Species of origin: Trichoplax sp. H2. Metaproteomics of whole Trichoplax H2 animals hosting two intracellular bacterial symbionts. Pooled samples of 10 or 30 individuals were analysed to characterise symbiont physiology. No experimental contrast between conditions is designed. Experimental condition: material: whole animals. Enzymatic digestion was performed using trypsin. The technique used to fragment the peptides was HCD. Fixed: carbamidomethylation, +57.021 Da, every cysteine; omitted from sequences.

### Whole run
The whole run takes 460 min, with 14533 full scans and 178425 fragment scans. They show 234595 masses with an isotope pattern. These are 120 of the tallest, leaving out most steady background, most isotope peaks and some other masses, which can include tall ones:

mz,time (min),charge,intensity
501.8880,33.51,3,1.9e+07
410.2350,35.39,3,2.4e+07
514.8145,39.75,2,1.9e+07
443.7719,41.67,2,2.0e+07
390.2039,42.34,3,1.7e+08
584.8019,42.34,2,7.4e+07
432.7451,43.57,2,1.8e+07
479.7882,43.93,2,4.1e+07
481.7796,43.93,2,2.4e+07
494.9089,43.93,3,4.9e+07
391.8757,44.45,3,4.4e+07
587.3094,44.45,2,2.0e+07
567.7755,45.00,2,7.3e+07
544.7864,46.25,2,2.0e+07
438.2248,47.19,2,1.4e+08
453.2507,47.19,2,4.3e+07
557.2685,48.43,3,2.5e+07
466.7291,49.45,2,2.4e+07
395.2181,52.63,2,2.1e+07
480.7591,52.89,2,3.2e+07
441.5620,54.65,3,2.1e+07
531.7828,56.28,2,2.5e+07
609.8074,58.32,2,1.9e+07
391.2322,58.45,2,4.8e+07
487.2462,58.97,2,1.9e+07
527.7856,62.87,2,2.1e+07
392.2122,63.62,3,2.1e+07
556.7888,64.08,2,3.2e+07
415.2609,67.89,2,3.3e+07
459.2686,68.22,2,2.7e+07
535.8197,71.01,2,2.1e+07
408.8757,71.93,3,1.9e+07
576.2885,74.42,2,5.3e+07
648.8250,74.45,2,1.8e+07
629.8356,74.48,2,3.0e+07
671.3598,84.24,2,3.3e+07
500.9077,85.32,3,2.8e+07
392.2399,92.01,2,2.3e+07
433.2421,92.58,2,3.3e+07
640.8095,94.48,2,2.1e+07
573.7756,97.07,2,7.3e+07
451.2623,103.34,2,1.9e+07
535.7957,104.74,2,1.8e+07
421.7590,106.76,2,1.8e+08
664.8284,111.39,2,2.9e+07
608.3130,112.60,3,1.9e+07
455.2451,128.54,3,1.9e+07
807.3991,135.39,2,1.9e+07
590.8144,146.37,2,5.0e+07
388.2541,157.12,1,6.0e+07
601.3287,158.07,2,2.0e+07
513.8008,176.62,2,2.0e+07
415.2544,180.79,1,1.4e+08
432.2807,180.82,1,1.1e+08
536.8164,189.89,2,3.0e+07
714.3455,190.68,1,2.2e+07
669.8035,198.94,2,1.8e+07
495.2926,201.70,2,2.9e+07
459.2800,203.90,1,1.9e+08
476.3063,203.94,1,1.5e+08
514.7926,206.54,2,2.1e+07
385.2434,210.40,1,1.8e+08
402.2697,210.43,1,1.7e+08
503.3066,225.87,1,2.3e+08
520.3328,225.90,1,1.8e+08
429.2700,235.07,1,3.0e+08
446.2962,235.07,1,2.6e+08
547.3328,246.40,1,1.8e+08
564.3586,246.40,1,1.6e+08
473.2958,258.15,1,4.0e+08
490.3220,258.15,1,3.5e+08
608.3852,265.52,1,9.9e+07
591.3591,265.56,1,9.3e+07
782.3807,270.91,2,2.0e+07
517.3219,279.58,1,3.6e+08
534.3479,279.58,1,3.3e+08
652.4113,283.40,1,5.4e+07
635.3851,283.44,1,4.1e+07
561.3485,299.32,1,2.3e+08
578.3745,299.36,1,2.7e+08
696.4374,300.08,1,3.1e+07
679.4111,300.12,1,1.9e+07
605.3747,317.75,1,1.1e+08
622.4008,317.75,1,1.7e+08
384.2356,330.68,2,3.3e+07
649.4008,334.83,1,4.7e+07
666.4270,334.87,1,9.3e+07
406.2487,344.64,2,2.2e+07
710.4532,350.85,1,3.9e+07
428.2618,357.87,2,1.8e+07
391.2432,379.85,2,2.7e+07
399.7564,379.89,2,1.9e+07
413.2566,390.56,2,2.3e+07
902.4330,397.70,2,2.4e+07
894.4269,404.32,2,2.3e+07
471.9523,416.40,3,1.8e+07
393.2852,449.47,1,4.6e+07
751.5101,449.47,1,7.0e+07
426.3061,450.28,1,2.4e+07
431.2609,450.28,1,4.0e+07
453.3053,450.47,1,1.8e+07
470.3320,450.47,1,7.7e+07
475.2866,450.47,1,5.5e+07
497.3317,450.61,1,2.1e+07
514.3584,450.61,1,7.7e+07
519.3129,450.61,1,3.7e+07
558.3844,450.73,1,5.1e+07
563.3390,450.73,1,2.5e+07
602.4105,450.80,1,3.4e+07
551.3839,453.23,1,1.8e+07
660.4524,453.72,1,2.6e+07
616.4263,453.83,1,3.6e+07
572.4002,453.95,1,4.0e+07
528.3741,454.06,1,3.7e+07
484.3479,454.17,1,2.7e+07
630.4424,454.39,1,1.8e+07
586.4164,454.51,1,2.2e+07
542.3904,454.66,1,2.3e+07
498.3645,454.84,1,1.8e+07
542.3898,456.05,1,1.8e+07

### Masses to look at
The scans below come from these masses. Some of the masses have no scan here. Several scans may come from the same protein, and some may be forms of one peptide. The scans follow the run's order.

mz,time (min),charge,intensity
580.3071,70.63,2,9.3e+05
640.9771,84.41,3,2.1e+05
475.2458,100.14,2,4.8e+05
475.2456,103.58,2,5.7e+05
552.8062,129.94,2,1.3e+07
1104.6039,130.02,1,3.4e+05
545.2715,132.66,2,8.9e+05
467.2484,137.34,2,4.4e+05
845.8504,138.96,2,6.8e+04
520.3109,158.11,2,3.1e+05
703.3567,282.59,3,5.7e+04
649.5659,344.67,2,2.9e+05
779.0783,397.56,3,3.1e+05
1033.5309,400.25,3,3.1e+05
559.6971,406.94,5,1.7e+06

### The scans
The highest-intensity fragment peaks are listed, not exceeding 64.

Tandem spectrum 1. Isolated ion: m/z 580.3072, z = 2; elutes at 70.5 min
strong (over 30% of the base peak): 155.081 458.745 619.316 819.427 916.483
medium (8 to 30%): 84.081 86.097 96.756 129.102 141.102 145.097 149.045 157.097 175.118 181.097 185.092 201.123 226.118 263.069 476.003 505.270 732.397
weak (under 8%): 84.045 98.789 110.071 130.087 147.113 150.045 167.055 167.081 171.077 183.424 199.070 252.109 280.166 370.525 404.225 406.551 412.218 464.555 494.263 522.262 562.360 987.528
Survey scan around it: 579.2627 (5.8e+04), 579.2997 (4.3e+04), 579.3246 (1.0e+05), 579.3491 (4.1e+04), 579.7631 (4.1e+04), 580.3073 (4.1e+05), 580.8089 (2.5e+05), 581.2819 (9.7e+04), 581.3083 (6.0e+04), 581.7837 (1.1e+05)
Explained peaks: y1 +R = 175.118, y4 +TAG = 404.225, y5 +T = 505.270, y6 +N = 619.316, y7 +L = 732.397, y8 +S = 819.427, y9 +P = 916.483, y9²⁺ = 458.745, y10 +A = 987.528, y10²⁺ = 494.263, b2-H2O = 155.081, b3-H2O = 226.118, a2 = 145.097, int PS-CO = 157.097, int PS-H2O = 167.081, int PS = 185.092, int SL = 201.123, int PSLN = 412.218, imm(L/I) = 86.097
Likeliest peptide: ATAPSLNTTAGR
ID confidence: almost certain
Lower-ranked matches: none found
From: Presequence translocated-associated motor subunit PAM17, mitochondrial (TRIADDRAFT_56126, B3RX92, Trichoplax adhaerens)

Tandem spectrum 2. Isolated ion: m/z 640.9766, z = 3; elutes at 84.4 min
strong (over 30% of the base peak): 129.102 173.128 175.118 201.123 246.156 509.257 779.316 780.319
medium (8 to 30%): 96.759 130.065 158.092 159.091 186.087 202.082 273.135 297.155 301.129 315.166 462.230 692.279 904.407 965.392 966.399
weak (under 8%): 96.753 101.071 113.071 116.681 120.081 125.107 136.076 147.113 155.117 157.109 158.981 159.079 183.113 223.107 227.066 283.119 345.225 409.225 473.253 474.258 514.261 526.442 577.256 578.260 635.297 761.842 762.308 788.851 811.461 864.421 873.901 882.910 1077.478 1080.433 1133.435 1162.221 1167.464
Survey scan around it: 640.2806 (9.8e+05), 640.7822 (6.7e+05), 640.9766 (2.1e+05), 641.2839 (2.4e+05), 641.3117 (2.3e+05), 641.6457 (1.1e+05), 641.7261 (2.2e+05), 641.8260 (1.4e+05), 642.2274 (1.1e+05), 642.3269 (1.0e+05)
Explained peaks: y1 +R = 175.118, y3 +AV = 345.225, y4 +E = 474.258, y9²⁺ = 509.257, y13²⁺ = 761.842, y15²⁺ +LE = 882.910, b4 = 514.261, b7 +FQD = 904.407, b13²⁺ = 788.851, b15²⁺ +AV = 873.901, y1-H2O = 157.109, y1-NH3 = 158.092, p-NH3³⁺ = 635.297, imm(Q) = 101.071, imm(F) = 120.081
Likeliest peptide: RLEDFQDASNRDEAVR
ID confidence: highly likely
Lower-ranked matches: none found
From: Squalene synthase (TRIADDRAFT_27912, B3S1Z2, Trichoplax adhaerens)
Apparently also in the isolation window: LSNWSDDTDAR, charge 2, m/z 640.28; its peaks: b2 = 201.123, y2 = 246.156, b3 = 315.166, y4 = 462.230, y5 = 577.256, y6 = 692.279, y7 = 779.316, y8 = 965.392

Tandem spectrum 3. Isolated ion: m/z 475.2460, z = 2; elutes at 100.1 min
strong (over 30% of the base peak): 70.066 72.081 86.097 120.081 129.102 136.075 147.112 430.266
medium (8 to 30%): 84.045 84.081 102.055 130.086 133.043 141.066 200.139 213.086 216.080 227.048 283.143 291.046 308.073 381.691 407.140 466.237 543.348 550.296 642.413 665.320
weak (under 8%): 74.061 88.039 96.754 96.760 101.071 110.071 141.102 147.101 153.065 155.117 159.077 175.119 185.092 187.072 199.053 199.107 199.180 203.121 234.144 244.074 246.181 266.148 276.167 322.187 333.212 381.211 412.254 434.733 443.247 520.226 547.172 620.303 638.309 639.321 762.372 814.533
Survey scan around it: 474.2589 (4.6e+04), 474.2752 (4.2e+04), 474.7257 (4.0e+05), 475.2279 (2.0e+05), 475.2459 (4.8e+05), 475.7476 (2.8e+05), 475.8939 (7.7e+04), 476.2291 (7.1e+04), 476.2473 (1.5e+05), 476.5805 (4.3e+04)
Explained peaks: y1 +K = 147.112, y2 +V = 246.181, y3 +S = 333.212, y4 +P = 430.266, y5 +I = 543.348, y6 +V = 642.413, b2 +CM[Oxidation] = 308.073, b3 +V = 407.140, b4 +I = 520.226, y1-H2O = 129.102, y1-NH3 = 130.086, y4-H2O = 412.254, b2-CH4SO = 244.074, a1 = 133.043, p-CH4SO²⁺ = 443.247, p-H2O²⁺ = 466.237, int PS = 185.092, imm(P) = 70.066, imm(V) = 72.081, imm(K-NH3) = 84.081, imm(L/I) = 86.097
Likeliest peptide: CM[Oxidation]VIPSVK
ID confidence: almost certain
Lower-ranked matches: none found
From: Thioredoxin domain-containing protein (TRIADDRAFT_49888, B3RP43, Trichoplax adhaerens)

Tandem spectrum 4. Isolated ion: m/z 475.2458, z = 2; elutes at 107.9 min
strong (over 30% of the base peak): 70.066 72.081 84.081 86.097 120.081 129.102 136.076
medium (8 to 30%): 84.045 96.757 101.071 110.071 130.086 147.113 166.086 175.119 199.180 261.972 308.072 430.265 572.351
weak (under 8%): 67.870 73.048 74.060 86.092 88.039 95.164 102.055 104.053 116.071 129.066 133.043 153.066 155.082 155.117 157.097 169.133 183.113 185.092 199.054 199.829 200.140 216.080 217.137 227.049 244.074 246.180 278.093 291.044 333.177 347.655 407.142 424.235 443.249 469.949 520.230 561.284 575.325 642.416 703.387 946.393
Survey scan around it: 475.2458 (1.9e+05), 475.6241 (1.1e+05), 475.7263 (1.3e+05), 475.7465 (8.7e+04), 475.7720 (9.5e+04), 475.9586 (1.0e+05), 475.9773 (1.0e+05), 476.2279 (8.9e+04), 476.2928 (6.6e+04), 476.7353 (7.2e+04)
Same precursor as scan 3, but 8 min later. The peaks in common include scan 3's b2, b3, b4, y1, y2, y4 and y6.
Explained peaks: y1 +K = 147.113, y2 +V = 246.180, y4 +PS = 430.265, y6 +VI = 642.416, b2 +CM[Oxidation] = 308.072, b3 +V = 407.142, b4 +I = 520.230, y1-H2O = 129.102, y1-NH3 = 130.086, b2-CH4SO = 244.074, a1 = 133.043, p-CH4SO²⁺ = 443.249, int PS-CO = 157.097, int PS = 185.092, imm(P) = 70.066, imm(V) = 72.081, imm(K-NH3) = 84.081, imm(L/I) = 86.097, imm(M) = 104.053
Likeliest peptide: CM[Oxidation]VIPSVK
ID confidence: almost certain
Lower-ranked matches: none found
From: Thioredoxin domain-containing protein (TRIADDRAFT_49888, B3RP43, Trichoplax adhaerens)

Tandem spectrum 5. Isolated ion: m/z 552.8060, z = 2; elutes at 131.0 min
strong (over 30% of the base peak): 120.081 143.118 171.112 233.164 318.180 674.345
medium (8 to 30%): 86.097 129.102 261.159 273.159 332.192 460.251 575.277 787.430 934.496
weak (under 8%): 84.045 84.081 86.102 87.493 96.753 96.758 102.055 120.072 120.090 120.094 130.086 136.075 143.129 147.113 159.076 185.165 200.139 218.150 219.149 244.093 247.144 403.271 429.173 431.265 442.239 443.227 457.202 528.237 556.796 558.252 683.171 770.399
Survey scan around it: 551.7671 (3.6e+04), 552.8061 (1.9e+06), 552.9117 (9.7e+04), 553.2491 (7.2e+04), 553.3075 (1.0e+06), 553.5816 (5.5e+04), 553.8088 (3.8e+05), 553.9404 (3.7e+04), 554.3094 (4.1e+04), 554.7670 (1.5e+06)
Explained peaks: y1 +K = 147.113, y2 +A = 218.150, y3 +N = 332.192, y4 +Q = 460.251, y5 +D = 575.277, y6 +V = 674.345, y7 +I = 787.430, y8 +F = 934.496, b2 +AV = 171.112, b3 +F = 318.180, b4 +I = 431.265, y1-H2O = 129.102, y1-NH3 = 130.086, y2-H2O = 200.139, y4-H2O = 442.239, y4-NH3 = 443.227, y5-NH3 = 558.252, y7-NH3 = 770.399, a2 = 143.118, a4 = 403.271, int VF-CO = 219.149, int FI-CO = 233.164, int DQ = 244.093, int VF = 247.144, int FI = 261.159, int DQNA = 429.173, int VDQN = 457.202, imm(Q-NH3) = 84.045, imm(K-NH3) = 84.081, imm(L/I) = 86.097, imm(F) = 120.081
Likeliest peptide: AVFIVDQNAK
ID confidence: almost certain
Lower-ranked matches: none found
From: Thioredoxin domain-containing protein (TRIADDRAFT_49888, B3RP43, Trichoplax adhaerens)

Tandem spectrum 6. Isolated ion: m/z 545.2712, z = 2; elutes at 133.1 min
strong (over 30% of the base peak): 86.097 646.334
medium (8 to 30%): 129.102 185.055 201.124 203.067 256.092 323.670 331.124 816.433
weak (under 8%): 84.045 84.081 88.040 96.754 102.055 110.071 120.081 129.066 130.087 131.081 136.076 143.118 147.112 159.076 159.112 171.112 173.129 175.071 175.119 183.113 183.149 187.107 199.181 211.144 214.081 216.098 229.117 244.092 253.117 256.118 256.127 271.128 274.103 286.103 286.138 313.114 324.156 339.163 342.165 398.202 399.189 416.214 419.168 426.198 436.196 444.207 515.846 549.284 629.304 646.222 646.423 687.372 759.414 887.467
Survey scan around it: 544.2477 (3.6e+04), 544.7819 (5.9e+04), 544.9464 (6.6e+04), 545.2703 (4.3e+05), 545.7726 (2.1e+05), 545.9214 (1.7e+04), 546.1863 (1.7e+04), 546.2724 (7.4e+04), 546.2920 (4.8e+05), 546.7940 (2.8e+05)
Explained peaks: y1 +R = 175.119, y3 +TC = 436.196, y4 +L = 549.284, y5 +P = 646.334, y5²⁺ = 323.670, y6 +L = 759.414, y7 +G = 816.433, y8 +A = 887.467, b2 +DS = 203.067, b3 +A = 274.103, b4 +G = 331.124, b5 +L = 444.207, y3-NH3 = 419.168, y5-NH3 = 629.304, b2-H2O = 185.055, b3-H2O = 256.092, b4-H2O = 313.114, b5-H2O = 426.198, a1 = 88.040, a2 = 175.071, a5 = 416.214, int AG = 129.066, int SA-CO = 131.081, int GL-CO = 143.118, int SA = 159.076, int GL = 171.112, int LP-CO = 183.149, int LP = 211.144, int SAG = 216.098, imm(L/I) = 86.097
Likeliest peptide: DSAGLPLTCR
ID confidence: almost certain
Lower-ranked matches: none found
From: Thioredoxin domain-containing protein (TRIADDRAFT_49888, B3RP43, Trichoplax adhaerens)

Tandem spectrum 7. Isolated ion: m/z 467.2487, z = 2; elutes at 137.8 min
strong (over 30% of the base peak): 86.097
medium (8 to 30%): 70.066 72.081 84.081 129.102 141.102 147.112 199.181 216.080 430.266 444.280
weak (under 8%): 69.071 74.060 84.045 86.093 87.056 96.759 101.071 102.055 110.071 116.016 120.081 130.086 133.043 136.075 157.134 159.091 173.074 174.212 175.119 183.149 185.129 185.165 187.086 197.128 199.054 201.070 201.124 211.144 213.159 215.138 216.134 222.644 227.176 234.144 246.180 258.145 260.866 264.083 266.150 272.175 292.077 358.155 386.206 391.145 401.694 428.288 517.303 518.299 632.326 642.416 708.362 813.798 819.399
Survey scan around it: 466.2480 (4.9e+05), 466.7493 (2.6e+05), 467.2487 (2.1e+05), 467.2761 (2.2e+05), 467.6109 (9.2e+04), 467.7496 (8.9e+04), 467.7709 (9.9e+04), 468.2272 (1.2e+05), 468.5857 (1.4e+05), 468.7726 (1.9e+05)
Relative to scan 4, the neutral mass is about 15.99 Da lighter. Recurring here: that scan's y1, y2, y4 and y6. Shifted by that mass: that scan's b2 to 292.077, b3 to 391.145.
Explained peaks: y1 +K = 147.112, y2 +V = 246.180, y4 +PS = 430.266, y5²⁺ +I = 272.175, y6 +V = 642.416, b2 +CM = 292.077, b3 +V = 391.145, y1-H2O = 129.102, y1-NH3 = 130.086, a1 = 133.043, a2 = 264.083, int IP-CO = 183.149, int VI-CO = 185.165, int IP = 211.144, int VI = 213.159, imm(P) = 70.066, imm(V) = 72.081, imm(K-NH3) = 84.081, imm(L/I) = 86.097
Likeliest peptide: CMVIPSVK
ID confidence: highly likely
Lower-ranked matches: none found
From: Thioredoxin domain-containing protein (TRIADDRAFT_49888, B3RP43, Trichoplax adhaerens)

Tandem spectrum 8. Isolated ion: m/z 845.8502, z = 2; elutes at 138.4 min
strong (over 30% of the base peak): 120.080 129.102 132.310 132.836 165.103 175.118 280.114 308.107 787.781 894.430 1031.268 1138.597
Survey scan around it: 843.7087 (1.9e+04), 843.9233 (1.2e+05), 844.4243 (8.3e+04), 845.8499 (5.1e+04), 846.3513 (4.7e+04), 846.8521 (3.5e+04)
Explained peaks: y1 +R = 175.118, y7 = 894.430, b2 +FC = 308.107, a2 = 280.114, imm(F) = 120.080
Likeliest peptide: FCNSCQDFSQIER
ID confidence: highly likely
Lower-ranked matches: none found
From: Nuclear pore complex protein Nup160 (TRIADDRAFT_61911, B3SCB4, Trichoplax adhaerens)

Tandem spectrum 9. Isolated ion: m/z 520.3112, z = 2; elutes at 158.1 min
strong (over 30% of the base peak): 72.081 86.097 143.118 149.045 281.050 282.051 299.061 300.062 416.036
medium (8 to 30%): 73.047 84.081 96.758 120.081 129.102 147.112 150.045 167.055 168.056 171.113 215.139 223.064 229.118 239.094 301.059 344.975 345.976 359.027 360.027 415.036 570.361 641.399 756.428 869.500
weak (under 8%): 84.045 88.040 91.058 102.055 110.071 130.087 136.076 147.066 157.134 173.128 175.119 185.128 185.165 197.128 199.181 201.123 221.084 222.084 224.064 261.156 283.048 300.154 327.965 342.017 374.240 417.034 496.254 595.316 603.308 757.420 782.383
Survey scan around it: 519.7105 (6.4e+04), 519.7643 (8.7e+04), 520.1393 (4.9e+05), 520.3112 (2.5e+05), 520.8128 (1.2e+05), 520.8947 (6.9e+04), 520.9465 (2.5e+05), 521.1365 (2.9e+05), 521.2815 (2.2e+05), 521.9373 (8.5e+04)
Explained peaks: y1 +K = 147.112, y2 +N = 261.156, y3 +L = 374.240, y5 +PV = 570.361, y6 +A = 641.399, y7 +D = 756.428, b2 +VA = 171.113, y1-H2O = 129.102, y1-NH3 = 130.087, a2 = 143.118, int ALD = 300.154, imm(V) = 72.081, imm(K-NH3) = 84.081, imm(L/I) = 86.097, imm(D) = 88.040
Likeliest peptide: VALDAPVLNK
ID confidence: almost certain
Lower-ranked matches: none found
From: 2-phosphoxylose phosphatase 1 (TRIADDRAFT_55604, B3RVC5, Trichoplax adhaerens)

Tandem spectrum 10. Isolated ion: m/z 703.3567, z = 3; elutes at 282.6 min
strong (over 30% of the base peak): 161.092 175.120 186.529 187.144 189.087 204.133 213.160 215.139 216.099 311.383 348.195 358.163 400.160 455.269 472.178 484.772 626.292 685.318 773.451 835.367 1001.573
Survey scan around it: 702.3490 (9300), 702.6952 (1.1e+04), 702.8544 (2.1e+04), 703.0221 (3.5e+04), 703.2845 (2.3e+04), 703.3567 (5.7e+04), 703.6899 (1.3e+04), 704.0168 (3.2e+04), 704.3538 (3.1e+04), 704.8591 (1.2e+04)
Explained peaks: no assignments
Likeliest peptide: no peptide assigned

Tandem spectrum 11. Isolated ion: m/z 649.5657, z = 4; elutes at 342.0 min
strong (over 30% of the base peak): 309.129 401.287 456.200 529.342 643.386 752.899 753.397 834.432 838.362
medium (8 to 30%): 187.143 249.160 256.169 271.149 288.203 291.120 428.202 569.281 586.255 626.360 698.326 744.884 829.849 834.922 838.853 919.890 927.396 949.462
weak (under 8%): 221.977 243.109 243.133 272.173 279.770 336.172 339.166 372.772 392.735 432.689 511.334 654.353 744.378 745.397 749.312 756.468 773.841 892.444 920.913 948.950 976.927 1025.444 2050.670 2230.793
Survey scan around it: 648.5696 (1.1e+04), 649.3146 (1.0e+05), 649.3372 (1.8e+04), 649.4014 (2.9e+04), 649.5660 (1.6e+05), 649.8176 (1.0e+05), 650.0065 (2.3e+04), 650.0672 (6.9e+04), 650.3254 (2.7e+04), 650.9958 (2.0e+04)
Explained peaks: no assignments
Likeliest peptide: no confident match

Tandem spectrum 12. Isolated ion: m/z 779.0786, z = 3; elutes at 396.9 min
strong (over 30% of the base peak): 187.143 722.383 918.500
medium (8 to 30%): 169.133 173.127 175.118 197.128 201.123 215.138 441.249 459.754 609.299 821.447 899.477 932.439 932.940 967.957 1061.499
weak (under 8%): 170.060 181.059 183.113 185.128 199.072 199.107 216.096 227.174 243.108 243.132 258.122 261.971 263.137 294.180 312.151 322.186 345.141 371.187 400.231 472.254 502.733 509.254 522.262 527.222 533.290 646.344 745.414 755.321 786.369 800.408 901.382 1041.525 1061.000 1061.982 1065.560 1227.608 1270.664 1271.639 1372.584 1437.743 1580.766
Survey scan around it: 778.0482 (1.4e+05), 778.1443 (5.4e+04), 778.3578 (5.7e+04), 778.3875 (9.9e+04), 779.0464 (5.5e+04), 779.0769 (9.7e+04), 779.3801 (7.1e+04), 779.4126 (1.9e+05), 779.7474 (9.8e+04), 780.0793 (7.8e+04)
Explained peaks: y1 +R = 175.118, y2 +F = 322.186, y4 +AE = 522.262, y5 +S = 609.299, y6 +I = 722.383, y7 +V = 821.447, y8 +P = 918.500, y8²⁺ = 459.754, y9 +F = 1065.560, y9²⁺ = 533.290, b2 +SQ = 216.096, b3 +E = 345.141, b7 = 800.408, b8 +V = 899.477, b11 +LEE = 1270.664, b2-NH3 = 199.072
Likeliest peptide: SQEVDKIVLEEFPVISAEFR
ID confidence: almost certain
Lower-ranked matches: none found
From: Squalene synthase (TRIADDRAFT_27912, B3S1Z2, Trichoplax adhaerens)
Apparently also in the isolation window: TIWAGILAHDNIEDETDFFK, charge 3, m/z 779.05; its peaks: b2 = 215.138, y2 = 294.180, y3 = 441.249, b4 = 472.254, y6 = 786.369, y11 = 1372.584

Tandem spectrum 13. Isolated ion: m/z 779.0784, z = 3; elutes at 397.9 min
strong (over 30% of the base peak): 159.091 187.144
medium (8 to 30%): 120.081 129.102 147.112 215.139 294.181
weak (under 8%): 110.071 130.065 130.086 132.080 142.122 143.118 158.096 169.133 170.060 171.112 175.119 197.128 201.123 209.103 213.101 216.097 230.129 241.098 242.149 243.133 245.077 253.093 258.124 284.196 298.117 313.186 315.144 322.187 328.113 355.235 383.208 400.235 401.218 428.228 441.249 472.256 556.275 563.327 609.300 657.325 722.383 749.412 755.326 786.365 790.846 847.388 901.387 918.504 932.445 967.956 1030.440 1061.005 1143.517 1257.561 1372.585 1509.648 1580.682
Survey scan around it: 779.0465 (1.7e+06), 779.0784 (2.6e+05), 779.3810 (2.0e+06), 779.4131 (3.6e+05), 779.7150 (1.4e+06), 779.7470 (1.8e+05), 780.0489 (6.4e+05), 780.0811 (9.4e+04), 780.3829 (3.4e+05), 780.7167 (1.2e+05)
Same precursor as scan 12. Recurring here: scan 12's b2, y1, y2, y5, y6 and y8.
Explained peaks: y1 +R = 175.119, y2 +F = 322.187, y5 +SAE = 609.300, y6 +I = 722.383, y8 +PV = 918.504, b2 +SQ = 216.097, b3-NH3 = 328.113, imm(F) = 120.081
Likeliest peptide: SQEVDKIVLEEFPVISAEFR
ID confidence: highly likely
Lower-ranked matches: none found
From: Squalene synthase (TRIADDRAFT_27912, B3S1Z2, Trichoplax adhaerens)
Apparently also in the isolation window: TIWAGILAHDNIEDETDFFK, charge 3, m/z 779.05; its peaks: y1 = 147.112, b2 = 215.139, y2 = 294.181, b3 = 401.218, y3 = 441.249, b4 = 472.256, y4 = 556.275, y5 = 657.325, y6 = 786.365, y7 = 901.387, y8 = 1030.440, y9 = 1143.517, y10 = 1257.561, y11 = 1372.585, y12 = 1509.648, y13 = 1580.682

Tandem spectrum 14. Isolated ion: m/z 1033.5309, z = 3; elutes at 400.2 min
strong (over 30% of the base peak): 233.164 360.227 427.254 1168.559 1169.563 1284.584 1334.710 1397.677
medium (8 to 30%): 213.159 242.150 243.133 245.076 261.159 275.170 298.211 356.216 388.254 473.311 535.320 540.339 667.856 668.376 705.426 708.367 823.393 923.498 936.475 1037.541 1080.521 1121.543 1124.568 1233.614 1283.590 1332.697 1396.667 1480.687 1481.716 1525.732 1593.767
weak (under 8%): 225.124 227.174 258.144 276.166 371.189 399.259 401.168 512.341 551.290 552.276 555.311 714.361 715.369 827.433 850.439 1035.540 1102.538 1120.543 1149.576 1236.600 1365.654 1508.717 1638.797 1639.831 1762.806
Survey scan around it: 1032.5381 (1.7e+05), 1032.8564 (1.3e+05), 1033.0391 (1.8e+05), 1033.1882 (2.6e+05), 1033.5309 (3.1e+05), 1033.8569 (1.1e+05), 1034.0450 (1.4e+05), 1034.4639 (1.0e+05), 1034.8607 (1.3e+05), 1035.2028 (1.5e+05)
Explained peaks: y2 +QK = 275.170, y3 +L = 388.254, y4 +F = 535.320, y6 +GL = 705.426, y8 +SM = 923.498, y9 +N = 1037.541, y10 +S = 1124.568, y12 +PL = 1334.710, y12²⁺ = 667.856, b2 +IF = 261.159, b10 = 1120.543, b11 +I = 1233.614, b12 +V = 1332.697, b16 = 1762.806, y2-NH3 = 258.144, b10-H2O = 1102.538, a2 = 233.164, b10 isotope = 1121.543
Likeliest peptide: IFSASKLEDEIVGEDEPLSNSMGLFLQK at M+2
ID confidence: highly likely
Lower-ranked matches: none found
From: Squalene synthase (TRIADDRAFT_27912, B3S1Z2, Trichoplax adhaerens)

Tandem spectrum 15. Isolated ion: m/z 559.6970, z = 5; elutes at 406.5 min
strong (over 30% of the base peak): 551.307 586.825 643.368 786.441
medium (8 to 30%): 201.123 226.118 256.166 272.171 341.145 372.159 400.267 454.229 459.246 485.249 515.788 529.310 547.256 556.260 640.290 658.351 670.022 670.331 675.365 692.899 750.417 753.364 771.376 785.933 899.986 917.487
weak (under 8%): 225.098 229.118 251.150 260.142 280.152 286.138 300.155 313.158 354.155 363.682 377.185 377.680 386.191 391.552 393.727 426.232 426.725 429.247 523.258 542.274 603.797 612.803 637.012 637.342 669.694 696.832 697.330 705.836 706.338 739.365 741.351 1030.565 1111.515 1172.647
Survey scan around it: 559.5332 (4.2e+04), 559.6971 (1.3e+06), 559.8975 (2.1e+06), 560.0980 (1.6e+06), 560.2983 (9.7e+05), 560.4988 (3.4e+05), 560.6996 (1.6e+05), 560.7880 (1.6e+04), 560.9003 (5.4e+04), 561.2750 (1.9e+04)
Explained peaks: no assignments
Likeliest peptide: no reliable match

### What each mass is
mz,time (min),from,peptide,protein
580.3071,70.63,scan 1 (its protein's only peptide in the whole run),ATAPSLNTTAGR,"Presequence translocated-associated motor subunit PAM17, mitochondrial (B3RX92) (rests on one peptide)"
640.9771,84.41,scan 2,RLEDFQDASNRDEAVR,Squalene synthase (B3S1Z2)
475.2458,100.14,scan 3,CM[Oxidation]VIPSVK,Thioredoxin domain-containing protein (B3RP43)
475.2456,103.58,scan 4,CM[Oxidation]VIPSVK,Thioredoxin domain-containing protein (B3RP43)
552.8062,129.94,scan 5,AVFIVDQNAK,Thioredoxin domain-containing protein (B3RP43)
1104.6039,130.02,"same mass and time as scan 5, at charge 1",AVFIVDQNAK,Thioredoxin domain-containing protein (B3RP43)
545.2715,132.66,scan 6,DSAGLPLTCR,Thioredoxin domain-containing protein (B3RP43)
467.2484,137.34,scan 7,CMVIPSVK,Thioredoxin domain-containing protein (B3RP43)
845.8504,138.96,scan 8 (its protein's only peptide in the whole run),FCNSCQDFSQIER,Nuclear pore complex protein Nup160 (B3SCB4) (rests on one peptide)
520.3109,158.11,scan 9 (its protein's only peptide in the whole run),VALDAPVLNK,2-phosphoxylose phosphatase 1 (B3RVC5) (rests on one peptide)
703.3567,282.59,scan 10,no label,-
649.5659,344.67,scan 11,no label,-
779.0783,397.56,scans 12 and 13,SQEVDKIVLEEFPVISAEFR,Squalene synthase (B3S1Z2)
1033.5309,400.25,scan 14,IFSASKLEDEIVGEDEPLSNSMGLFLQK at M+2,Squalene synthase (B3S1Z2)
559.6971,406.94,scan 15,no label,-

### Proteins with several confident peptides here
- Scans 2, 12, 13 and 14: 3 peptides of Squalene synthase (TRIADDRAFT_27912, B3S1Z2, Trichoplax adhaerens). These scans cover residues 113-132, 186-213 and 242-257 of its 408 residues.
- Scans 3, 4, 5, 6 and 7: 3 peptides of Thioredoxin domain-containing protein (TRIADDRAFT_49888, B3RP43, Trichoplax adhaerens). These scans cover residues 118-137 and 182-189 of its 219 residues.